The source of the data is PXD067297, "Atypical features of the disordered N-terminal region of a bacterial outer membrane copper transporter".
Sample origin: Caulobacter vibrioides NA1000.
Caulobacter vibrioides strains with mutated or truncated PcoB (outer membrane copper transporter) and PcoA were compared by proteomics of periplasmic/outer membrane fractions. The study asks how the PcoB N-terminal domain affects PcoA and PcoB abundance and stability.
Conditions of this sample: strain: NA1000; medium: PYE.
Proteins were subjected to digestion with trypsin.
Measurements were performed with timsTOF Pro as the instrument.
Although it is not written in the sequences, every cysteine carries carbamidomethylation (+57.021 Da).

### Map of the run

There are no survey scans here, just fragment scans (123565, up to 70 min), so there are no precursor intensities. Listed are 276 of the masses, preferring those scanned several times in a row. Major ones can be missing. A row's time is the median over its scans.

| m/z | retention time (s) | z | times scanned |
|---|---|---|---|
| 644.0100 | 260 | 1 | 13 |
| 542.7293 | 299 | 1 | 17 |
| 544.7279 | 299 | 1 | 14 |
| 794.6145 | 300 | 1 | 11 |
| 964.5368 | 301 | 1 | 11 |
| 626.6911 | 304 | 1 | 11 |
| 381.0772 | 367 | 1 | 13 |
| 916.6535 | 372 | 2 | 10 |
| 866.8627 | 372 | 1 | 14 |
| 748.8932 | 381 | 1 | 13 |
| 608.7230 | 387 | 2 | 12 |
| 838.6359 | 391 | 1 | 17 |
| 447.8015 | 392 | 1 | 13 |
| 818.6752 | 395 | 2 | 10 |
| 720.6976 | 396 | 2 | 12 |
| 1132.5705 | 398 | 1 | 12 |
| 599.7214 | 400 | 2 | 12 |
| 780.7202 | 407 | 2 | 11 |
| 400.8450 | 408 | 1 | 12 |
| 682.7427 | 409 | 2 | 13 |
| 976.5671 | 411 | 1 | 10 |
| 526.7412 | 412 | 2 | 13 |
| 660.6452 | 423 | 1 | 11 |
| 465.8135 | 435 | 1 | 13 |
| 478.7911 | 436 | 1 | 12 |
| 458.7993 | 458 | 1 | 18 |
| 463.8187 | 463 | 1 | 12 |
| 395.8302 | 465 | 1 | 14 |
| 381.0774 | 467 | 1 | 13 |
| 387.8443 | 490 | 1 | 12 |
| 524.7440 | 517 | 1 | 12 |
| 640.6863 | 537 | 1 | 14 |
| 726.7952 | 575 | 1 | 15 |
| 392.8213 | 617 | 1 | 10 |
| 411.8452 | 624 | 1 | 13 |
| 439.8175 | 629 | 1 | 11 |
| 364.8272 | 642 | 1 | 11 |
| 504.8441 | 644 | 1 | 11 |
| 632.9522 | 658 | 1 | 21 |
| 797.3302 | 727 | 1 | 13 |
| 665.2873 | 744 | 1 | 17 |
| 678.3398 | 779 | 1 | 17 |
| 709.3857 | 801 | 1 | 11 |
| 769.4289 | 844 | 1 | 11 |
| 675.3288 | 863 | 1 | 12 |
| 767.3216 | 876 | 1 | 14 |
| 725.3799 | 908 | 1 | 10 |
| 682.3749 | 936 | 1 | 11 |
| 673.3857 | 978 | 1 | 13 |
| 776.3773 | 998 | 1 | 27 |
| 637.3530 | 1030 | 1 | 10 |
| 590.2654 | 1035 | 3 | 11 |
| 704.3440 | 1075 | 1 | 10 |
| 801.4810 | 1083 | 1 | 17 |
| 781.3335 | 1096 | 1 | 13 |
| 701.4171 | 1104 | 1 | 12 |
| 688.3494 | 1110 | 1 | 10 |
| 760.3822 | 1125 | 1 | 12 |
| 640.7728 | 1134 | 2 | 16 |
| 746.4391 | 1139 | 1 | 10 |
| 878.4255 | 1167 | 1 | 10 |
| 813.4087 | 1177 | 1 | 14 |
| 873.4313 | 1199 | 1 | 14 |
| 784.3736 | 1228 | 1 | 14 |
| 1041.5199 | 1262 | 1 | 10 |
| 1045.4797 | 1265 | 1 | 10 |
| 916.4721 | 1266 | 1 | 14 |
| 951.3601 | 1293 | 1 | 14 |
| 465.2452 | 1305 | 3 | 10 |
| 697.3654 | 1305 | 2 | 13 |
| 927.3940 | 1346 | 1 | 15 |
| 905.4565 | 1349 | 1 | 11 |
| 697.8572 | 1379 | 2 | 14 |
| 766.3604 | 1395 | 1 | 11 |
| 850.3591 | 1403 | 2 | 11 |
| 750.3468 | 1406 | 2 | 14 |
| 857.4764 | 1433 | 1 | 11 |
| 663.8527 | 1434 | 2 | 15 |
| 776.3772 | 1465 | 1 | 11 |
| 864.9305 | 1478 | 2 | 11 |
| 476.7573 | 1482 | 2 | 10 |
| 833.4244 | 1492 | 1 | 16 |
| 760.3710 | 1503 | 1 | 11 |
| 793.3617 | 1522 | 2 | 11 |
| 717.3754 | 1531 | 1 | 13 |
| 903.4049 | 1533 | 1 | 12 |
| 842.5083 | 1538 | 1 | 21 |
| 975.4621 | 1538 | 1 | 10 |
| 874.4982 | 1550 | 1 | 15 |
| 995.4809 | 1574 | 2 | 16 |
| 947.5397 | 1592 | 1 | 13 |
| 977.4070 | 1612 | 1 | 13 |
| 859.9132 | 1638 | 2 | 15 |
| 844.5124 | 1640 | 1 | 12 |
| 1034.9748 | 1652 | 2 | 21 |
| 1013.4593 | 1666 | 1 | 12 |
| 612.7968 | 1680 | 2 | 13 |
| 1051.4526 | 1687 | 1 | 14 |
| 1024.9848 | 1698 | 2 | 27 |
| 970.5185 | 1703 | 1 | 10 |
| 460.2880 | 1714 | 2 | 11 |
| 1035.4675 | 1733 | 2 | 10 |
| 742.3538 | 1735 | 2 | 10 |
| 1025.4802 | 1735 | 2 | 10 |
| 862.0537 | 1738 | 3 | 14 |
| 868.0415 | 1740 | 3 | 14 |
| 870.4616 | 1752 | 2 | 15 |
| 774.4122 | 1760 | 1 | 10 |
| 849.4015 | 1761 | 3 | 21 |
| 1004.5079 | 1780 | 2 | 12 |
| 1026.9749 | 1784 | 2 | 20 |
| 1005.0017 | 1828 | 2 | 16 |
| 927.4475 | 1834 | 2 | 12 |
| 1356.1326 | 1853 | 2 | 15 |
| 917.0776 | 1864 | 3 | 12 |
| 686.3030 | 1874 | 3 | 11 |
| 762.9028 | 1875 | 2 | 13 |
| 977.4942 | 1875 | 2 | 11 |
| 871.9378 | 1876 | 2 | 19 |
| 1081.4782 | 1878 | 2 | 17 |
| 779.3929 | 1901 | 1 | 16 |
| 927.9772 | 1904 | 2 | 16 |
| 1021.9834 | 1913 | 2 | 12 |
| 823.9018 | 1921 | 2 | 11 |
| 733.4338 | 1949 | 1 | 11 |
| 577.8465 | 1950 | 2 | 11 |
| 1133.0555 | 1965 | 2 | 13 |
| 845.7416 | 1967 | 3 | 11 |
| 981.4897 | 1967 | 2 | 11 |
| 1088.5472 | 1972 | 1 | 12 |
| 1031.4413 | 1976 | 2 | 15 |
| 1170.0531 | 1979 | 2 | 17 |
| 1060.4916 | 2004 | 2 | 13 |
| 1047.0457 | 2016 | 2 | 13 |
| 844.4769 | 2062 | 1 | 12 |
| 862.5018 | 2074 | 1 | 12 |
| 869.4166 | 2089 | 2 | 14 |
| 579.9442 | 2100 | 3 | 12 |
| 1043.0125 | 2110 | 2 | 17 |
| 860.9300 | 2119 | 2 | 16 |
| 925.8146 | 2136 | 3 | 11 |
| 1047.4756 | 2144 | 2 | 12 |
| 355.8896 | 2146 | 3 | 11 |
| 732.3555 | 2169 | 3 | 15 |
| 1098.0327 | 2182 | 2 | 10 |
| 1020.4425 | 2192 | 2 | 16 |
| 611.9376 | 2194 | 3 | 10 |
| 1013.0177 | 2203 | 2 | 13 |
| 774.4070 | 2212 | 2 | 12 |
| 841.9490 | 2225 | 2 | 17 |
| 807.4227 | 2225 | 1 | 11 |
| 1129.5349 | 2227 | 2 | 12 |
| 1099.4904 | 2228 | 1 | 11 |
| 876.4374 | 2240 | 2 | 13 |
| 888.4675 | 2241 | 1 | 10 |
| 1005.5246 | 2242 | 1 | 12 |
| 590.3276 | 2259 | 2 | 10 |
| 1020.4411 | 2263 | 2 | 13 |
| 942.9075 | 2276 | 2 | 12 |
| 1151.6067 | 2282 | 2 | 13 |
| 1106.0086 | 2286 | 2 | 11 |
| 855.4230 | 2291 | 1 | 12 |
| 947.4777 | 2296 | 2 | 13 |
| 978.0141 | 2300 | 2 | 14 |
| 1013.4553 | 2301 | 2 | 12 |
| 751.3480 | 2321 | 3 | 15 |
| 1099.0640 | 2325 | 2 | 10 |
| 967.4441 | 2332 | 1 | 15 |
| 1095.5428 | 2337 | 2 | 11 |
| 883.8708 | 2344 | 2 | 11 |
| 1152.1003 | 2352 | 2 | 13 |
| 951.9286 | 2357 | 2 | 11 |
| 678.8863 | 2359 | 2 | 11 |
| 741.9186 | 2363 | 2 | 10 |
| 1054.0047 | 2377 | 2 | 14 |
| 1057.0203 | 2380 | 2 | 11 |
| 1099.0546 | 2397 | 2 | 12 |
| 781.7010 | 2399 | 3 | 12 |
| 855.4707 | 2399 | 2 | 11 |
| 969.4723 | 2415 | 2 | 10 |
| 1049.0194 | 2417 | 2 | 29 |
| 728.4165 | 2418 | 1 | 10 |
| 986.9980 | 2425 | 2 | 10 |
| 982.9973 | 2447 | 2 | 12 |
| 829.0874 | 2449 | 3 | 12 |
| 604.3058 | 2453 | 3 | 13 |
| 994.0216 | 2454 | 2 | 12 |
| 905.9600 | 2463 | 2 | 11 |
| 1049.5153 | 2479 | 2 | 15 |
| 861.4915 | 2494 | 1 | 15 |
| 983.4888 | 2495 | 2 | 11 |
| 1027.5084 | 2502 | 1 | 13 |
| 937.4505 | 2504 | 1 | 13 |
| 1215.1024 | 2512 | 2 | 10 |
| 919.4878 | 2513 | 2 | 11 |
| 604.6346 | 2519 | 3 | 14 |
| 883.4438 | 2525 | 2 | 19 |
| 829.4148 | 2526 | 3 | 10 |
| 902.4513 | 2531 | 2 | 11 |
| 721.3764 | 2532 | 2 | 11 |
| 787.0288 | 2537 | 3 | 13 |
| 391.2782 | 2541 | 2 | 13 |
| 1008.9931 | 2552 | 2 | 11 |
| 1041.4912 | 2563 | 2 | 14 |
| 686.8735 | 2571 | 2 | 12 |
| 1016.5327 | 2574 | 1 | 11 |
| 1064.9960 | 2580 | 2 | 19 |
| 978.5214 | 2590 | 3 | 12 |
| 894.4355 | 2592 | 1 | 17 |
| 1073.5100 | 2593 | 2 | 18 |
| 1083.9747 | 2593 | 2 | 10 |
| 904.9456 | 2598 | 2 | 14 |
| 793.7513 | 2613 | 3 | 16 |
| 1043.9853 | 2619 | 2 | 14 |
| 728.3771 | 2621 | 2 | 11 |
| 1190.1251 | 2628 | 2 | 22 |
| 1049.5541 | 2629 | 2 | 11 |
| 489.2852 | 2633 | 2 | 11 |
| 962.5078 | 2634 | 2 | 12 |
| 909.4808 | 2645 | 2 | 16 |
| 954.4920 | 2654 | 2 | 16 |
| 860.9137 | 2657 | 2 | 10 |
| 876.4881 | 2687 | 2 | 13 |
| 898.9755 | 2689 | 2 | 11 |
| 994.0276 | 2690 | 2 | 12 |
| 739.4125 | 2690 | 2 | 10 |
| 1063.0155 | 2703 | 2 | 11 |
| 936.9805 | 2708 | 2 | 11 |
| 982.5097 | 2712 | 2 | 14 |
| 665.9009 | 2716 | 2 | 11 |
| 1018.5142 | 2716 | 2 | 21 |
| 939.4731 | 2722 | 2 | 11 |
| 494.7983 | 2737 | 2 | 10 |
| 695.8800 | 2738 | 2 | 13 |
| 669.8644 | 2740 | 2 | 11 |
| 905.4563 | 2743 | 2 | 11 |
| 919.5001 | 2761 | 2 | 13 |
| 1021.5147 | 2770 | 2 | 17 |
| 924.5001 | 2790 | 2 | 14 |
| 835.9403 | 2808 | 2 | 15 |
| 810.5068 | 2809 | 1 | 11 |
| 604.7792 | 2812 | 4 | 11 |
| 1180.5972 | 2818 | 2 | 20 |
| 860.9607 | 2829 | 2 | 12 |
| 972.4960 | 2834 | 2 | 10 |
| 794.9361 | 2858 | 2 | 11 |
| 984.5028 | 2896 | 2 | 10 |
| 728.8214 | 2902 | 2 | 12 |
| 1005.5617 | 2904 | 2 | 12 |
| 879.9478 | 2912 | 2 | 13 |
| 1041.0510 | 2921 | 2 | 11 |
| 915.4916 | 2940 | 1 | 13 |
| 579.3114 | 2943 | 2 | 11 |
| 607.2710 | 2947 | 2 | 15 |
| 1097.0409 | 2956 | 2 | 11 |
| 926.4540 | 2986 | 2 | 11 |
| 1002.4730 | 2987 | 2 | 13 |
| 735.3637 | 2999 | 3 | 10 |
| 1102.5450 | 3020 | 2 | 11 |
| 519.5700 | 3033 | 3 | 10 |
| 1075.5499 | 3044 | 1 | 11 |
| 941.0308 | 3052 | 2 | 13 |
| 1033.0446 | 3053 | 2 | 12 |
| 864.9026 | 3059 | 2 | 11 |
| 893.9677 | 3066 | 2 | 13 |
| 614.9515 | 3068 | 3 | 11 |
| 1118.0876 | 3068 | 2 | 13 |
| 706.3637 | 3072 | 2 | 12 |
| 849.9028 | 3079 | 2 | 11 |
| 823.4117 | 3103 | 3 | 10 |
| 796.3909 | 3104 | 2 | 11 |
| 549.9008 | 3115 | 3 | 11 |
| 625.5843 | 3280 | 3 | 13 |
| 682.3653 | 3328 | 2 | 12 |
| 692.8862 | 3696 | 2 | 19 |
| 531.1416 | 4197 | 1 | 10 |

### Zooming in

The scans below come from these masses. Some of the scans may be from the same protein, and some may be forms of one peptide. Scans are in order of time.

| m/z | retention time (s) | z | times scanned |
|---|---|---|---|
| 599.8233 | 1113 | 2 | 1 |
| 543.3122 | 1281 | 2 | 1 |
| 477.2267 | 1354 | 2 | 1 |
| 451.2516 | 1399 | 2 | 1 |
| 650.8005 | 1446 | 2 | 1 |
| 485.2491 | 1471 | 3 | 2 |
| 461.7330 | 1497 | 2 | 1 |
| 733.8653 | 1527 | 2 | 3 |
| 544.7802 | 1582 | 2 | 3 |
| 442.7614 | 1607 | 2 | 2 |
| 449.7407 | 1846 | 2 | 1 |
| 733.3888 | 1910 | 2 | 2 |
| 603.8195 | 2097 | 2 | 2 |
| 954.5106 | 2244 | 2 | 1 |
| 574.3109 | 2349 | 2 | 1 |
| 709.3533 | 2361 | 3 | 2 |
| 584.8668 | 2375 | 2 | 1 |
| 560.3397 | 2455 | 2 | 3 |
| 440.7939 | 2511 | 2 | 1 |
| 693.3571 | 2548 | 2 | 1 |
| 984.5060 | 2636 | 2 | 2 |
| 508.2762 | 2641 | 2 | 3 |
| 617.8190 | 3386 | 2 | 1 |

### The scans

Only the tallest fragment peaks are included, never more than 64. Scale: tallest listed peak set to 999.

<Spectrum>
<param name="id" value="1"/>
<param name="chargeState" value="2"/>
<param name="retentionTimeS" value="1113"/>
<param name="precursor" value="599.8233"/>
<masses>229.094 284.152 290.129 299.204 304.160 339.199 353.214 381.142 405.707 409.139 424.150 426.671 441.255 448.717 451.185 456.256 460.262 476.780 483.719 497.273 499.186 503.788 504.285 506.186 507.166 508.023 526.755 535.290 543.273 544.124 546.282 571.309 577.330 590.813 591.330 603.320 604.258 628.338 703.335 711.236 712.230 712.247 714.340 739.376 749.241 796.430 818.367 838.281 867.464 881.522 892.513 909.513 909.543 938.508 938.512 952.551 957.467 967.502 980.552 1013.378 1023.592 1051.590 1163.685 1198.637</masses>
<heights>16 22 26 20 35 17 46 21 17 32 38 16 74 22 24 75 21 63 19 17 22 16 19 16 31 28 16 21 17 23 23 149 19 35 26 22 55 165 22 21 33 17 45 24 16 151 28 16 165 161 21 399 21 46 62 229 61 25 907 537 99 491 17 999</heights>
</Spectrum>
Suggested sequence: DRPVAAVSIAAE, moderate, 75%
Peak identities: 1198.637 -> prec | 980.552 -> b10 | 1051.590 -> b11 | 909.513 -> b9 | 952.551 -> a10 | 881.522 -> a9 | 796.430 -> b8 | 571.309 -> y6-H2O | 1023.592 -> a11 | 590.813 -> prec-H2O²⁺

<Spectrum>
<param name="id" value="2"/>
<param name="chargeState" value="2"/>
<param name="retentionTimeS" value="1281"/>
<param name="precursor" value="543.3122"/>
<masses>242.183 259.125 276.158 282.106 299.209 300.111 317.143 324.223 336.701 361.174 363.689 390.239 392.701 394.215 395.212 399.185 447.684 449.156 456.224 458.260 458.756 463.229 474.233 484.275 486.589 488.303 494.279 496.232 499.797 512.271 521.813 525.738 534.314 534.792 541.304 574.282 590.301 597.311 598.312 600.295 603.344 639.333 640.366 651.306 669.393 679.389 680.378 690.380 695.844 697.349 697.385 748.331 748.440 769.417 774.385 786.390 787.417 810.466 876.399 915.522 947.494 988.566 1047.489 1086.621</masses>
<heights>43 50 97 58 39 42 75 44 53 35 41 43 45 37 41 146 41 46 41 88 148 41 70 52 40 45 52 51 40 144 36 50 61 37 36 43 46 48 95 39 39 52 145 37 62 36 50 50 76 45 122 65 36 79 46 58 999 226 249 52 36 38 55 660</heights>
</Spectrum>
Suggested sequence: VAKPSDVLKE, very strong, 99%
Peak identities: 787.417 -> y7 | 810.466 -> b8 | 399.185 -> PSDV internal | 640.366 -> PSDVLK internal | 512.271 -> PSDVL internal | 697.385 -> b7 | 276.158 -> y2 | 598.312 -> b6 | 458.260 -> y8²⁺ | 769.417 -> y7-H2O | 669.393 -> a7 | 534.314 -> prec-H2O²⁺ | 915.522 -> y8 | 690.380 -> y6 | 259.125 -> y2-NH3 | 488.303 -> y4 | 299.209 -> b3 | 603.344 -> y5 | 394.215 -> y7²⁺ | 534.792 -> prec-NH3²⁺ | 679.389 -> b7-H2O

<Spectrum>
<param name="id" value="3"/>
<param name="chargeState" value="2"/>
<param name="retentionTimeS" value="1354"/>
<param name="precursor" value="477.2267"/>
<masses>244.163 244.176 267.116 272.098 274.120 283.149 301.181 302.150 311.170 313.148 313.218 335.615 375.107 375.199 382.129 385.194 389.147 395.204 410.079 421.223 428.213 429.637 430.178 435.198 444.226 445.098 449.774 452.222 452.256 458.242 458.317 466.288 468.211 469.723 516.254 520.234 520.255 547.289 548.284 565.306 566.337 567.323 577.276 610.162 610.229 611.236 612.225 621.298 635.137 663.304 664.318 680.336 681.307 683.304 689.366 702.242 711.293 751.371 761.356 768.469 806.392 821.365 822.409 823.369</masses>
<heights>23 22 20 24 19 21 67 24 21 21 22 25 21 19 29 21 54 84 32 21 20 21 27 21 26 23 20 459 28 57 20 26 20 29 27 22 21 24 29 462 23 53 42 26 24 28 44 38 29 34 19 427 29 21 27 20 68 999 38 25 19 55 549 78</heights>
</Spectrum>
Suggested sequence: MAADLGYGR, very strong, 99%
Peak identities: 751.371 -> y7 | 822.409 -> y8 | 565.306 -> y5 | 452.222 -> y4 | 680.336 -> y6 | 395.204 -> y3 | 389.147 -> b4 | 663.304 -> y6-NH3 | 548.284 -> y5-NH3 | 435.198 -> y4-NH3 | 274.120 -> b3

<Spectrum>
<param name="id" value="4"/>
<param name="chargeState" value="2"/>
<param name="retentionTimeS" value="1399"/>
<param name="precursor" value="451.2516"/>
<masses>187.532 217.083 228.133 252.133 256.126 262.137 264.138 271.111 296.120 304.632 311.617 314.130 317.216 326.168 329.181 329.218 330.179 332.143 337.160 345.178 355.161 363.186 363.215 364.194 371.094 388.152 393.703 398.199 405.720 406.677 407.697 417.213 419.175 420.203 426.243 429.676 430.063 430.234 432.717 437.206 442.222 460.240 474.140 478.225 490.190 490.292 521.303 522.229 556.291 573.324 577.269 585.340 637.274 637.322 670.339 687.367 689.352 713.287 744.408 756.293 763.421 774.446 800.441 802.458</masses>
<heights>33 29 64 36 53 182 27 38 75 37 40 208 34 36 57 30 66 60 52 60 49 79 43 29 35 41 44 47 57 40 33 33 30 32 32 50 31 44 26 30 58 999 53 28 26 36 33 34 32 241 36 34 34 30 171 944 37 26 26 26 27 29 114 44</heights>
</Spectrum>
Suggested sequence: TINIPTDK, very strong, 99%
Peak identities: 460.240 -> y4 | 687.367 -> y6 | 573.324 -> y5 | 262.137 -> y2 | 670.339 -> y6-NH3 | 800.441 -> y7 | 363.186 -> y3 | 228.133 -> IN internal | 345.178 -> y3-H2O | 442.222 -> y4-H2O | 329.181 -> b3 | 521.303 -> b5-H2O | 556.291 -> y5-NH3 | 217.083 -> TD internal

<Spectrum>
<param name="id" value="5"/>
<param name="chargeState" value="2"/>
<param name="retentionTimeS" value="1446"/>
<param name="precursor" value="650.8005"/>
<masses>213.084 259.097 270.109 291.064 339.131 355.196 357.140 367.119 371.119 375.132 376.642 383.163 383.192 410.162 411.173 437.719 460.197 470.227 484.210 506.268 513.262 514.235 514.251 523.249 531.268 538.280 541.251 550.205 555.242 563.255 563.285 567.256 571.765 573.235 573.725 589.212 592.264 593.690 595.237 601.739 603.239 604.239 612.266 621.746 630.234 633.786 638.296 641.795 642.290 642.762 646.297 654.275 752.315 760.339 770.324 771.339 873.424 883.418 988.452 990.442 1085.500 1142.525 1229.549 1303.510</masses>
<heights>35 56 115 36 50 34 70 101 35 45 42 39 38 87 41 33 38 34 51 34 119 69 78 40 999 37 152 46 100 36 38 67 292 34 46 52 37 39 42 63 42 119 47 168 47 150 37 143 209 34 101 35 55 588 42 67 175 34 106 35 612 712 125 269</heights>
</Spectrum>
Suggested sequence: ASGPDLNDPMQR, very strong, 99%
Peak identities: 531.268 -> y4 | 1142.525 -> y10 | 1085.500 -> y9 | 760.339 -> y6 | 571.765 -> y10²⁺ | 642.290 -> prec-NH3²⁺ | 873.424 -> y7 | 541.251 -> b6 | 641.795 -> prec-H2O²⁺ | 1229.549 -> y11 | 513.262 -> y4-H2O | 270.109 -> GPD internal | 988.452 -> y8 | 646.297 -> y5 | 555.242 -> PDLND internal | 410.162 -> b5-H2O | 514.251 -> y4-NH3 | 357.140 -> SGPD internal | 752.315 -> b8-H2O | 770.324 -> b8 | 523.249 -> b6-H2O | 383.192 -> GPDL internal | 563.255 -> y10-NH3²⁺

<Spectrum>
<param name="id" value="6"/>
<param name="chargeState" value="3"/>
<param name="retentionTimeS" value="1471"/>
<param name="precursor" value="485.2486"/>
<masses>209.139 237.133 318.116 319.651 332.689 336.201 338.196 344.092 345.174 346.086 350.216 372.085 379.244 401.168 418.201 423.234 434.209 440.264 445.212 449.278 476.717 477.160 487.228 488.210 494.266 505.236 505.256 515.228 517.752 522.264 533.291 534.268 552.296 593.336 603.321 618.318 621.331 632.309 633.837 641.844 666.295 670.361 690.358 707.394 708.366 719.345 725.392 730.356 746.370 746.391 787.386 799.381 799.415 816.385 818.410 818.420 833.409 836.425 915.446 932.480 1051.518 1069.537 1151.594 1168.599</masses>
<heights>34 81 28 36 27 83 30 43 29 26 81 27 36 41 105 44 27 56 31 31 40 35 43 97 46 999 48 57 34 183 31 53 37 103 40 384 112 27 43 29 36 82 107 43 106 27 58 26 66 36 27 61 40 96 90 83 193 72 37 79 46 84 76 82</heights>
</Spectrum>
Suggested sequence: DGLVHVSQISNER, very strong, 99%
Peak identities: 505.236 -> y4 | 618.318 -> y5 | 833.409 -> y7 | 522.264 -> b5 | 621.331 -> b6 | 690.358 -> b7-H2O | 708.366 -> b7 | 418.201 -> y3 | 593.336 -> a6 | 488.210 -> y4-NH3 | 816.385 -> y7-NH3 | 1069.537 -> y9 | 818.420 -> b8-H2O | 336.201 -> VHV internal | 1168.599 -> y10 | 237.133 -> VH internal | 350.216 -> LVH internal | 932.480 -> y8 | 1151.594 -> y10-NH3 | 836.425 -> b8 | 746.370 -> y6 | 1051.518 -> y9-H2O | 423.234 -> VHVS internal | 487.228 -> y4-H2O | 603.321 -> b6-H2O | 915.446 -> y8-NH3 | 209.139 -> VH-CO internal

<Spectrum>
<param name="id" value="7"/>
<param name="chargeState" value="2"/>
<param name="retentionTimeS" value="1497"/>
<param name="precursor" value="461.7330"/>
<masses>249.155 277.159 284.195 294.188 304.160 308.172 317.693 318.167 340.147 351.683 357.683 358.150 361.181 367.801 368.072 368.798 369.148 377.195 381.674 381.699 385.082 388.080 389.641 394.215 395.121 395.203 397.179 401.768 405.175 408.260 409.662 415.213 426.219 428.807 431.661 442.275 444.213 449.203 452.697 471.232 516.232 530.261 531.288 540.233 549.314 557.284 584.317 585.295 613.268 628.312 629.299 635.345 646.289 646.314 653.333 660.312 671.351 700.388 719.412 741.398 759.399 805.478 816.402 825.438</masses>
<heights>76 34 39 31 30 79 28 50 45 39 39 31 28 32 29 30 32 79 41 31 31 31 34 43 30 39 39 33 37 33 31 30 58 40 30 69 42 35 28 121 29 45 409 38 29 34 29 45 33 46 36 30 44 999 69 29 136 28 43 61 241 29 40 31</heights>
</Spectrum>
Suggested sequence: YLDGLADR, very strong, 99%
Peak identities: 646.314 -> y6 | 531.288 -> y5 | 759.399 -> y7 | 449.203 -> b4 | 361.181 -> y3

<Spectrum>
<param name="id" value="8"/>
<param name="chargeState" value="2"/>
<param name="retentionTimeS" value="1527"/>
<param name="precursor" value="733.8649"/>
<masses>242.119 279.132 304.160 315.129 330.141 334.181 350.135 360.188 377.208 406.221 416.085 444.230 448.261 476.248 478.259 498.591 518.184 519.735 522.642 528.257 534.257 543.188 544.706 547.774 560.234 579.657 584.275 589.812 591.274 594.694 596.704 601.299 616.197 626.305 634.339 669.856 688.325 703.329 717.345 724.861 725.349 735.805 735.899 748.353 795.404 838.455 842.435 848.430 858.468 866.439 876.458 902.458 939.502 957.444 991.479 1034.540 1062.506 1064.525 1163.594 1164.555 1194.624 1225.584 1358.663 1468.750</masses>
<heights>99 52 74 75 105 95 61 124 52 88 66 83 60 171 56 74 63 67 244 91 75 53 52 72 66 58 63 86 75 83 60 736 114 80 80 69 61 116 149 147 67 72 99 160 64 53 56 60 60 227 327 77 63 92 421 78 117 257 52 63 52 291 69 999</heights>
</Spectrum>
Suggested sequence: GALYADKFPAEER, very strong, 99%
Peak identities: 601.299 -> y5 | 991.479 -> y8 | 876.458 -> y7 | 1225.584 -> y10 | 866.439 -> b8 | 476.248 -> b5 | 748.353 -> y6 | 724.861 -> prec-H2O²⁺ | 360.188 -> b7²⁺ | 1062.506 -> y9 | 1034.540 -> b10 | 591.274 -> b6 | 304.160 -> y2 | 725.349 -> prec-NH3²⁺ | 584.275 -> y5-NH3 | 350.135 -> YAD internal | 848.430 -> b8-H2O | 1163.594 -> b11

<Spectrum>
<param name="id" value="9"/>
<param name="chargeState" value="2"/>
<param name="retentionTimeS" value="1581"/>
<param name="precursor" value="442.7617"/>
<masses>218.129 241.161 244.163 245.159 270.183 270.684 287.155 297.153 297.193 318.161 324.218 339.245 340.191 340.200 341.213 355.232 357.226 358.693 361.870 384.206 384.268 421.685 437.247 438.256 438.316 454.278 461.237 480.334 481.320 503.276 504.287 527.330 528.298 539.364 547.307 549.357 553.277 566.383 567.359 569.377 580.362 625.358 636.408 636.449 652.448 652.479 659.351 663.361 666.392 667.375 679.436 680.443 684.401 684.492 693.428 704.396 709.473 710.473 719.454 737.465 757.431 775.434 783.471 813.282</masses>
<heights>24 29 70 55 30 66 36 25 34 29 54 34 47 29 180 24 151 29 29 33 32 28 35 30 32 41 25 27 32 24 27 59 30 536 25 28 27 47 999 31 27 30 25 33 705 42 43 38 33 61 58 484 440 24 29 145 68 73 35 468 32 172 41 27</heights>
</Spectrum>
Suggested sequence: TVRPILGE, very strong, 99%
Peak identities: 567.359 -> b5 | 652.448 -> a6 | 539.364 -> a5 | 680.443 -> b6 | 737.465 -> b7 | 684.401 -> y6 | 357.226 -> b3 | 709.473 -> a7 | 667.375 -> y6-NH3 | 454.278 -> b4 | 783.471 -> y7 | 437.247 -> b4-NH3 | 719.454 -> b7-H2O | 666.392 -> y6-H2O | 528.298 -> y5 | 318.161 -> y3 | 340.200 -> b3-NH3

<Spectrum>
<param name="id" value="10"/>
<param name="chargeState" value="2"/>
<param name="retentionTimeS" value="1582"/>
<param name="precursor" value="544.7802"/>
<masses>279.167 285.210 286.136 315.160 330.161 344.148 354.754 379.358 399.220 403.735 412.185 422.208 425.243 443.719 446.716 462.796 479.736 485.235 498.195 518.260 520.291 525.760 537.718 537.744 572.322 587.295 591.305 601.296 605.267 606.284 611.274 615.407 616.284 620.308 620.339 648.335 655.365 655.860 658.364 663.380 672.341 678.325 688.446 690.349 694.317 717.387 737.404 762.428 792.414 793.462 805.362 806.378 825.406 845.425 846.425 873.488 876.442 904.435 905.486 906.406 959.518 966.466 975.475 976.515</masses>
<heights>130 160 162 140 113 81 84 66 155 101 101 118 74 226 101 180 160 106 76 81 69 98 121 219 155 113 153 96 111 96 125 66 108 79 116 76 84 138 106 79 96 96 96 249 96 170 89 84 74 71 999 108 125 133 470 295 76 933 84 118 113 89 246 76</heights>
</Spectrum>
Suggested sequence: LAVDATDLDR, very strong, 99%
Peak identities: 805.362 -> y7 | 904.435 -> y8 | 690.349 -> y6 | 975.475 -> y9 | 443.719 -> y8-H2O²⁺ | 479.736 -> y9-NH3²⁺ | 399.220 -> b4 | 601.296 -> y5-H2O | 672.341 -> y6-H2O | 518.260 -> y4

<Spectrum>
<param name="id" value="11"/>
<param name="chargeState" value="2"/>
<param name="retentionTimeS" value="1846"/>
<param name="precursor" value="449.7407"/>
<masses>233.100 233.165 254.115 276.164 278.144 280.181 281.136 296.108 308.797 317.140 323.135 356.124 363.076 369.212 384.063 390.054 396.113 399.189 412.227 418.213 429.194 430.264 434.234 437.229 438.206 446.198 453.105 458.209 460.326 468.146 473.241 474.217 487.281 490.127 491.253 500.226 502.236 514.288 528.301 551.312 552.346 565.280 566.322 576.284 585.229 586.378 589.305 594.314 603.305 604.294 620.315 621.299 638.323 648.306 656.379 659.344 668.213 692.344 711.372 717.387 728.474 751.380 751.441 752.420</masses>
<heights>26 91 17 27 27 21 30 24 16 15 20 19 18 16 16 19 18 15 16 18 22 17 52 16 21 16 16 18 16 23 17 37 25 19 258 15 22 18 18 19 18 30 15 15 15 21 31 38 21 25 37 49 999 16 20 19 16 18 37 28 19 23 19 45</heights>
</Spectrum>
Suggested sequence: FIFGGTTR, very strong, 98%
Peak identities: 638.323 -> y6 | 491.253 -> y5 | 233.165 -> a2 | 434.234 -> y4 | 621.299 -> y6-NH3 | 620.315 -> y6-H2O | 276.164 -> y2 | 473.241 -> y5-H2O

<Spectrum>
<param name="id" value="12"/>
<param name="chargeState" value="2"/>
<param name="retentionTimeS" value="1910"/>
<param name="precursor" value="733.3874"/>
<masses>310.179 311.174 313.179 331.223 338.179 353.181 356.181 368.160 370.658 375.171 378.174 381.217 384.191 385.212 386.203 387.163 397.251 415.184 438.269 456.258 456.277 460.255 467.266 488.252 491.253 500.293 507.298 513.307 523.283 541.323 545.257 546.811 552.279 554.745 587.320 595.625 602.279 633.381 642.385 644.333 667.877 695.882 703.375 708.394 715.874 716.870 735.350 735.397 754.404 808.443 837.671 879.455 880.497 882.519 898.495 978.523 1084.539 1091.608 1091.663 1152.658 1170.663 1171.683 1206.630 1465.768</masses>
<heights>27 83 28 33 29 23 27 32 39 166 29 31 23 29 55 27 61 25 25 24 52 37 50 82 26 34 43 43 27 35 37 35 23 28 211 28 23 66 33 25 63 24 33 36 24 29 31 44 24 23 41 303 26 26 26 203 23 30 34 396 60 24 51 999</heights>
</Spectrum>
Suggested sequence: MKDLVGADIAAAYK, very strong, 99%
Peak identities: 1465.768 -> prec | 879.455 -> y9 | 587.320 -> b5 | 978.523 -> y10 | 375.171 -> b3 | 488.252 -> b4 | 667.877 -> y13²⁺ | 456.277 -> KDLV internal | 1206.630 -> y12 | 460.255 -> a4 | 381.217 -> y3 | 1091.608 -> y11 | 310.179 -> y2 | 523.283 -> y5 | 644.333 -> b6

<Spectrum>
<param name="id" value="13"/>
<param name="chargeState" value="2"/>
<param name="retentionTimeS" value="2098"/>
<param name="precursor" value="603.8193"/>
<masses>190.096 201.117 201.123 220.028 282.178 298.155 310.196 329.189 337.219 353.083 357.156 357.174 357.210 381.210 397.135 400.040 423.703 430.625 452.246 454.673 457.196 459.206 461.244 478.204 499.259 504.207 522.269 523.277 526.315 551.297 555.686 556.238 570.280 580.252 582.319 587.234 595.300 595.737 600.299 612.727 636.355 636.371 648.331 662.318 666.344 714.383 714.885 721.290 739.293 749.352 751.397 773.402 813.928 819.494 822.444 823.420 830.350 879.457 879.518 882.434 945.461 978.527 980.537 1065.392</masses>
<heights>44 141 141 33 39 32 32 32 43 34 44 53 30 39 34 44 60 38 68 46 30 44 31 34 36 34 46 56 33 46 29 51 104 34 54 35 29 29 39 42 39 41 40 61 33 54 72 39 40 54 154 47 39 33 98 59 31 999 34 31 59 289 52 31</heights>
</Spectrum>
Relative to scan 12, the neutral mass is about 259.14 Da lighter. Recurring here: that scan's y3, y9 and y10.
Suggested sequence: DLVGADIAAAYK, very strong, 99%
Peak identities: 879.457 -> y9 | 978.527 -> y10 | 751.397 -> y7 | 201.123 -> a2 | 822.444 -> y8 | 452.246 -> y4 | 357.174 -> GADI internal | 636.371 -> y6 | 381.210 -> y3 | 666.344 -> b7-H2O | 595.300 -> prec-NH3²⁺

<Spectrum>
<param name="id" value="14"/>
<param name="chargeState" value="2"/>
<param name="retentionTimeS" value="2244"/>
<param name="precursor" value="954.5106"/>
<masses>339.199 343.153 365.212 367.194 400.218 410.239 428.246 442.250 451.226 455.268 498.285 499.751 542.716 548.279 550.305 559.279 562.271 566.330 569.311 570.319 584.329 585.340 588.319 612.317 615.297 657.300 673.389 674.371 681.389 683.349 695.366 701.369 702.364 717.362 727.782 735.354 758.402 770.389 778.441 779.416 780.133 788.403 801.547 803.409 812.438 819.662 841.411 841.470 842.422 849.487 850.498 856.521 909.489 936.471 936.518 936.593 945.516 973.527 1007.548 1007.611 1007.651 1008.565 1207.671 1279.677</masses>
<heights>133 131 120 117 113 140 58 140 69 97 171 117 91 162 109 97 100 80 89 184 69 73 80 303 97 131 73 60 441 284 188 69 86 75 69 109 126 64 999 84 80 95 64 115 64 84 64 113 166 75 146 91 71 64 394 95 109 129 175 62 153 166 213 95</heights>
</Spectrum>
Suggested sequence: LNTVAMASLASAPPPPSGVK, strong, 90%
Peak identities: 778.441 -> y8 | 681.389 -> y7 | 936.518 -> y10 | 612.317 -> b6-H2O | 683.349 -> b7-H2O | 1207.671 -> y13 | 1007.548 -> y11 | 410.239 -> b4-H2O | 945.516 -> prec-H2O²⁺ | 788.403 -> b8 | 566.330 -> y6-H2O | 849.487 -> y9 | 584.329 -> y6 | 701.369 -> b7 | 770.389 -> b8-H2O | 428.246 -> b4

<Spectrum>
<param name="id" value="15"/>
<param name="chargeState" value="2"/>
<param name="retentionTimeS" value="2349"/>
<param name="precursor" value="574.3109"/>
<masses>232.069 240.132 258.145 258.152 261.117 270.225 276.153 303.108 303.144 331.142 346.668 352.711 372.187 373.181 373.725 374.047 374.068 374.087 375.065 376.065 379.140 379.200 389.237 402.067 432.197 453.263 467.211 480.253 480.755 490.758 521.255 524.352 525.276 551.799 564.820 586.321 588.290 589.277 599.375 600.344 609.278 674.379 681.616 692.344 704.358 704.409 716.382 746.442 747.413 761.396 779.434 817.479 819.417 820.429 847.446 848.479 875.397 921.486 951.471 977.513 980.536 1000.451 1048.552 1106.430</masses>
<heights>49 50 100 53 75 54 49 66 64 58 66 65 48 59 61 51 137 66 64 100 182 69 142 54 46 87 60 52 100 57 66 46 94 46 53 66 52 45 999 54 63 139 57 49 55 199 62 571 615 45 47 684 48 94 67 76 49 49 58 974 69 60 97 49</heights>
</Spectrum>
Suggested sequence: VACAFPILEK, very strong, 99%
Peak identities: 599.375 -> y5 | 977.513 -> y8 | 817.479 -> y7 | 746.442 -> y6 | 379.140 -> CAF internal | 389.237 -> y3 | 258.145 -> y2-H2O | 1048.552 -> y9 | 303.144 -> a3 | 373.725 -> y6²⁺ | 331.142 -> b3 | 480.253 -> y8-H2O²⁺ | 276.153 -> y2

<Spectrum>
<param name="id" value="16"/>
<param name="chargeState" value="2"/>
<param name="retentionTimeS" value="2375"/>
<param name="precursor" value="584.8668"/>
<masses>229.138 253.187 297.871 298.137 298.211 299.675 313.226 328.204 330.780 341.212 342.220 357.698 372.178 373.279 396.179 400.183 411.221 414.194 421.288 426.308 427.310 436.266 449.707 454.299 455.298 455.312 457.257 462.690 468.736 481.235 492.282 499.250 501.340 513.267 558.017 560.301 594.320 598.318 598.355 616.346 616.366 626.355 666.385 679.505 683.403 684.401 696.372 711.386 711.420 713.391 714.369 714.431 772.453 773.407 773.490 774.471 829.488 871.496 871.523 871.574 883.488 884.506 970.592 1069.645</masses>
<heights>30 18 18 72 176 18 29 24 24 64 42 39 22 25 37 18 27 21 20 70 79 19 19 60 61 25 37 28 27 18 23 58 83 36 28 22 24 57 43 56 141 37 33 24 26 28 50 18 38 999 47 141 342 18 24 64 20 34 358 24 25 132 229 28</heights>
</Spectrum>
Suggested sequence: VVVVGVDGAILK, very strong, 99%
Peak identities: 871.523 -> y9 | 772.453 -> y8 | 970.592 -> y10 | 298.211 -> b3 | 616.366 -> y6 | 501.340 -> y5 | 426.308 -> y4-H2O | 454.299 -> b5 | 598.355 -> y6-H2O | 1069.645 -> y11 | 373.279 -> y3 | 436.266 -> y9²⁺

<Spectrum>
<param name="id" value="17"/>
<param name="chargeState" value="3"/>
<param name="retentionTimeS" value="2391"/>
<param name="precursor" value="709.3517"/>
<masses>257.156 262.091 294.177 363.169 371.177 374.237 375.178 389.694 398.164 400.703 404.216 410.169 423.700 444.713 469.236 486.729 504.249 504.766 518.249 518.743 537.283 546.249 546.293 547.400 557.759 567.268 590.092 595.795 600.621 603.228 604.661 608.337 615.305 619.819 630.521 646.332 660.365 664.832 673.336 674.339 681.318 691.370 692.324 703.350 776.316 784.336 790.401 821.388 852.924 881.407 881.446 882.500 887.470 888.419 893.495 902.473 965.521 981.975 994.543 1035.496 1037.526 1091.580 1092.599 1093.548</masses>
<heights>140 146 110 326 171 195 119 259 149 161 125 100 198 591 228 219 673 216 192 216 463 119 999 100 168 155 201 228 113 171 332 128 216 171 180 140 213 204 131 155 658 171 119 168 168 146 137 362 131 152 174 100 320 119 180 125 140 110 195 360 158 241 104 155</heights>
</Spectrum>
Suggested sequence: SQKPGQDFFPLTVNYQEK, strong, 90%
Peak identities: 546.293 -> y9²⁺ | 681.318 -> y5 | 444.713 -> b8²⁺ | 537.283 -> y9-H2O²⁺ | 1035.496 -> b9 | 1091.580 -> y9 | 664.832 -> b12-H2O²⁺ | 518.249 -> b9²⁺ | 881.446 -> y7 | 371.177 -> b7²⁺ | 619.819 -> y10²⁺ | 557.759 -> b10-H2O²⁺ | 703.350 -> prec-H2O³⁺ | 567.268 -> y4 | 398.164 -> PGQD internal | 852.924 -> b15-H2O²⁺ | 404.216 -> y3 | 888.419 -> b8 | 981.975 -> b17-NH3²⁺ | 410.169 -> DFF internal

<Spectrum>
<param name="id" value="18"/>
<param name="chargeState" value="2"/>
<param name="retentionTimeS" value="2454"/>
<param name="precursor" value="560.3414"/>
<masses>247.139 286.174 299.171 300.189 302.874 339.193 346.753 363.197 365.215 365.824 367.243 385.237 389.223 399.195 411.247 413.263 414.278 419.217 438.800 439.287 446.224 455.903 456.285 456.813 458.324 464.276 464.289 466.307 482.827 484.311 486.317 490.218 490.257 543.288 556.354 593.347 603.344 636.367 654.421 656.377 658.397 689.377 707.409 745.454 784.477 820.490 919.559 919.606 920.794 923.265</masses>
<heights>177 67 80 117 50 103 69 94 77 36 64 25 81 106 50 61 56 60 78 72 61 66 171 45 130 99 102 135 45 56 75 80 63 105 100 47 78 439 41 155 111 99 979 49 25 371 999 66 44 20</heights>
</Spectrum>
Suggested sequence: TVVLATAVFAK, very strong, 99%
Peak identities: 919.559 -> y9 | 707.409 -> y7 | 636.367 -> y6 | 820.490 -> y8 | 466.307 -> b5-H2O | 300.189 -> b3 | 464.289 -> y4 | 365.215 -> y3 | 286.174 -> LAT internal | 484.311 -> b5

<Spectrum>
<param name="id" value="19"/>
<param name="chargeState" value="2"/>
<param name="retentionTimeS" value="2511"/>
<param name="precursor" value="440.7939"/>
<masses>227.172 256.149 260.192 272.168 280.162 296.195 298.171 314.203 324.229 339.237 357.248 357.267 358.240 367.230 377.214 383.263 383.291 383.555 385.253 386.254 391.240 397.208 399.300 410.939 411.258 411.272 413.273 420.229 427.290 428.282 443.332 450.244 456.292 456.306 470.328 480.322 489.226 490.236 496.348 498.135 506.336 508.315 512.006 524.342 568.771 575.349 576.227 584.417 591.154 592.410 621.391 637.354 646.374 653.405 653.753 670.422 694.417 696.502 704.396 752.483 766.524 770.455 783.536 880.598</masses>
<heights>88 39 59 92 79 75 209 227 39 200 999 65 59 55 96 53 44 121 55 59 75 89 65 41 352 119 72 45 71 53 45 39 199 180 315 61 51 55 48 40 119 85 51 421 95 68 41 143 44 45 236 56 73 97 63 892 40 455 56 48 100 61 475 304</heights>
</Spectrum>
Suggested sequence: PSILIPLK, very strong, 99%
Peak identities: 357.248 -> y3 | 783.536 -> y7 | 696.502 -> y6 | 524.342 -> b5 | 411.258 -> b4 | 470.328 -> y4 | 621.391 -> b6 | 314.203 -> SIL internal | 298.171 -> b3 | 339.237 -> y3-H2O | 506.336 -> b5-H2O | 280.162 -> b3-H2O | 296.195 -> SIL-H2O internal | 427.290 -> SILI internal | 260.192 -> y2 | 383.263 -> y7-H2O²⁺ | 496.348 -> a5 | 324.229 -> LIP internal

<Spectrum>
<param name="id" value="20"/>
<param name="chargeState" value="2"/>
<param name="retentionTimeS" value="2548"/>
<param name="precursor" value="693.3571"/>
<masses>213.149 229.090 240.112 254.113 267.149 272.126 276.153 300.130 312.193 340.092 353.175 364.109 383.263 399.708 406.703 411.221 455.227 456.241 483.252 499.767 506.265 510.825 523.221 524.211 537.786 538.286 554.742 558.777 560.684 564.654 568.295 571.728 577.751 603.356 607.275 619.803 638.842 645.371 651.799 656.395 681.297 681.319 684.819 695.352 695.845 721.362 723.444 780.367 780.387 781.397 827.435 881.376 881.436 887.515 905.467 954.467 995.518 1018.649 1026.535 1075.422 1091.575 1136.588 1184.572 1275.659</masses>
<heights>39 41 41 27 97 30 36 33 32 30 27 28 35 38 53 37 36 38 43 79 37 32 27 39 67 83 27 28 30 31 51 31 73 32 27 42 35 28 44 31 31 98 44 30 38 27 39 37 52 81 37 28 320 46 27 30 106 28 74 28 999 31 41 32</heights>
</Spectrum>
Compared with scan 17, this peptide measures about 740.33 Da lighter. The peaks in common include that scan's y5, y7 and y9.
Suggested sequence: FFPLTVNYQEK, very strong, 99%
Peak identities: 1091.575 -> y9 | 881.436 -> y7 | 681.319 -> y5 | 267.149 -> a2 | 780.387 -> y6 | 276.153 -> y2 | 312.193 -> PLT internal

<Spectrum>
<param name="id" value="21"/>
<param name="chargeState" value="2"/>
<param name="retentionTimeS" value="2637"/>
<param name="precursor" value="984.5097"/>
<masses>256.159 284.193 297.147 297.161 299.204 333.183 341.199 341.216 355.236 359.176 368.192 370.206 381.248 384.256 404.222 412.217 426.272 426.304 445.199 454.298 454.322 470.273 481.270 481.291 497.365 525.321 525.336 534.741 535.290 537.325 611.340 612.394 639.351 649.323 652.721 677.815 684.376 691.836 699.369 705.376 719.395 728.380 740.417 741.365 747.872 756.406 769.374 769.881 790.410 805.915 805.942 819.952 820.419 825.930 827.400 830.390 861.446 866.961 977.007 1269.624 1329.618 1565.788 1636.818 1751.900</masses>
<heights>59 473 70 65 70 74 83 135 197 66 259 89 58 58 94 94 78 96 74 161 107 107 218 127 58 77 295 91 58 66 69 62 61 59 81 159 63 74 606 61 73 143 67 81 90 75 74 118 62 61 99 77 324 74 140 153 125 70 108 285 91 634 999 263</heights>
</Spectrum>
Suggested sequence: LAVVAAGGTGGHMFPAQALAE, moderate, 70%
Peak identities: 1636.818 -> b18 | 1565.788 -> b17 | 699.369 -> y7 | 284.193 -> b3 | 525.336 -> b6 | 1269.624 -> b14 | 368.192 -> PAQA internal | 454.298 -> b5 | 341.216 -> AVVA internal | 426.304 -> a5 | 1329.618 -> y13 | 866.961 -> b19-NH3²⁺ | 740.417 -> b9

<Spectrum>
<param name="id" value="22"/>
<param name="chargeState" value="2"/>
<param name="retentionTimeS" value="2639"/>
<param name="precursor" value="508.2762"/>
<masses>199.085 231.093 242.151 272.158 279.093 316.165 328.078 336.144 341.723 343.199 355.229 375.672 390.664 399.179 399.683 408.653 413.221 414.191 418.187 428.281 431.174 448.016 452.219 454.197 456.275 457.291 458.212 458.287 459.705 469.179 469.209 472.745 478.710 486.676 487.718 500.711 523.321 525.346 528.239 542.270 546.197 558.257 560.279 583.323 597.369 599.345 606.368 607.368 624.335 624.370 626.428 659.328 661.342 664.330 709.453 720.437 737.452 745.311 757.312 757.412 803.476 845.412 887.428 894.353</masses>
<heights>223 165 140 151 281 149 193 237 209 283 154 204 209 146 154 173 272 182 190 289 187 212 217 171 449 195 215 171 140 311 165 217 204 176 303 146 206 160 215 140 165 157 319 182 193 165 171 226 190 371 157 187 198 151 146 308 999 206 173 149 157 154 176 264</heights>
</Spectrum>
Suggested sequence: IAGITPAIME, strong, 95%
Peak identities: 737.452 -> b8 | 456.275 -> b5 | 624.370 -> b7 | 560.279 -> y5 | 606.368 -> b7-H2O | 355.229 -> b4 | 242.151 -> b3 | 542.270 -> y5-H2O

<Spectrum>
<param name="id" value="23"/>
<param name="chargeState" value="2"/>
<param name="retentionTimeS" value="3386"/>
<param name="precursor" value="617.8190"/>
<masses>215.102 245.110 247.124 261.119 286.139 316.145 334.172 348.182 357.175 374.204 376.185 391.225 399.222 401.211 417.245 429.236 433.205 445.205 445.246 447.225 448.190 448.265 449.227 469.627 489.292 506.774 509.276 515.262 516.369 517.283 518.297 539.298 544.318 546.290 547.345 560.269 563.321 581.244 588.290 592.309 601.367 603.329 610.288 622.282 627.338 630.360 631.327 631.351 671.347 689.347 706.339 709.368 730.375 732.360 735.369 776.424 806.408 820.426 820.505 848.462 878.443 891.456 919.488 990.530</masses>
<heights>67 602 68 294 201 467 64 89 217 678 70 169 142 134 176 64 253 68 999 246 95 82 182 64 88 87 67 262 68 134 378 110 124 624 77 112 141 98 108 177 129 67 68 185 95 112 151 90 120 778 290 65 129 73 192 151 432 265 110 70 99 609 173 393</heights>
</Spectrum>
Suggested sequence: ALFDVPYLAPE, very strong, 99%
Peak identities: 445.246 -> PYLA internal | 689.347 -> y6 | 374.204 -> PYL internal | 546.290 -> b5 | 245.110 -> y2 | 316.145 -> y3 | 806.408 -> b7 | 990.530 -> b9 | 518.297 -> a5 | 447.225 -> b4 | 592.309 -> y5 | 919.488 -> b8 | 671.347 -> y6-H2O | 376.185 -> LFD internal | 429.236 -> y4

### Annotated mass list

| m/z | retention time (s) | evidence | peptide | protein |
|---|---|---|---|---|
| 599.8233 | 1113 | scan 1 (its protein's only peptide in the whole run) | DRPVAAVSIAAE (uncertain) | Ferritin-like superfamily protein (A0A0H3CDI1), if the peptide is right (rests on one peptide) |
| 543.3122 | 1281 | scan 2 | VAKPSDVLKE | pnp |
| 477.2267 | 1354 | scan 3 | MAADLGYGR | Universal stress protein family (A0A0H3C898) |
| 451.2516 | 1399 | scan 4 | TINIPTDK | pnp |
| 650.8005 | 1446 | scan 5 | ASGPDLNDPMQR | NfeD-related membrane protease regulator (A0A0H3CD70) |
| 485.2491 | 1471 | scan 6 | DGLVHVSQISNER | pnp |
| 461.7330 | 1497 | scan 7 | YLDGLADR | M28 Zn-Peptidase (A0A0H3C4Z2) |
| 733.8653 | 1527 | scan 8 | GALYADKFPAEER | murG |
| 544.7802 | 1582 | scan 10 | LAVDATDLDR | M61 glycyl aminopeptidase (A0A0H3CCH2) |
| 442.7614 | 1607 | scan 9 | TVRPILGE | pnp |
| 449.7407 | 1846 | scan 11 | FIFGGTTR | Universal stress protein family (A0A0H3C898) |
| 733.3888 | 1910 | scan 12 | MKDLVGADIAAAYK | pnp |
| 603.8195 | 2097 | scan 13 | DLVGADIAAAYK | pnp |
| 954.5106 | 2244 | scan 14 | LNTVAMASLASAPPPPSGVK | M28 Zn-Peptidase (A0A0H3C4Z2) |
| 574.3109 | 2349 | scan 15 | VACAFPILEK | murG |
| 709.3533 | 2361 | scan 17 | SQKPGQDFFPLTVNYQEK | pnp |
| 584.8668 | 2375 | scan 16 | VVVVGVDGAILK | NfeD-related membrane protease regulator (A0A0H3CD70) |
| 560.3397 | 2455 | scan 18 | TVVLATAVFAK | pnp |
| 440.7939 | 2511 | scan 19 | PSILIPLK | murG |
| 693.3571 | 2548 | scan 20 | FFPLTVNYQEK | pnp |
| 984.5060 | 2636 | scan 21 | LAVVAAGGTGGHMFPAQALAE (uncertain) | murG, if the peptide is right |
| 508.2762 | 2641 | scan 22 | IAGITPAIME | pnp |
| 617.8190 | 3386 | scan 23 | ALFDVPYLAPE | murG |

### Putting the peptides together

- Scans 2, 4, 6, 9, 12, 13, 17, 18, 20 and 22: 10 peptides of Polyribonucleotide nucleotidyltransferase (pnp, B8GWZ0). These scans cover residues 38-66, 245-258, 325-332, 513-522, 559-566 and 648-670 of its 712 residues.
- Scans 3 and 11: 2 peptides of Universal stress protein family (CCNA_01519, A0A0H3C898). These scans cover residues 80-88 and 249-256 of its 270 residues.
- Scans 5 and 16: 2 peptides of NfeD-related membrane protease regulator (CCNA_03484, A0A0H3CD70). These scans cover residues 85-96 and 137-148 of its 154 residues.
- Scans 7 and 14: 2 peptides of M28 Zn-Peptidase (CCNA_00933, A0A0H3C4Z2). These scans cover residues 273-280 and 355-374 of its 468 residues.
- Scans 8, 15, 19 and 23: 4 peptides of UDP-N-acetylglucosamine--N-acetylmuramyl-(pentapeptide) pyrophosphoryl-undecaprenol N-acetylglucosamine transferase (murG, B8H091). These scans cover residues 41-53, 140-149, 171-181 and 279-286 of its 361 residues. Scan 21 may belong here too.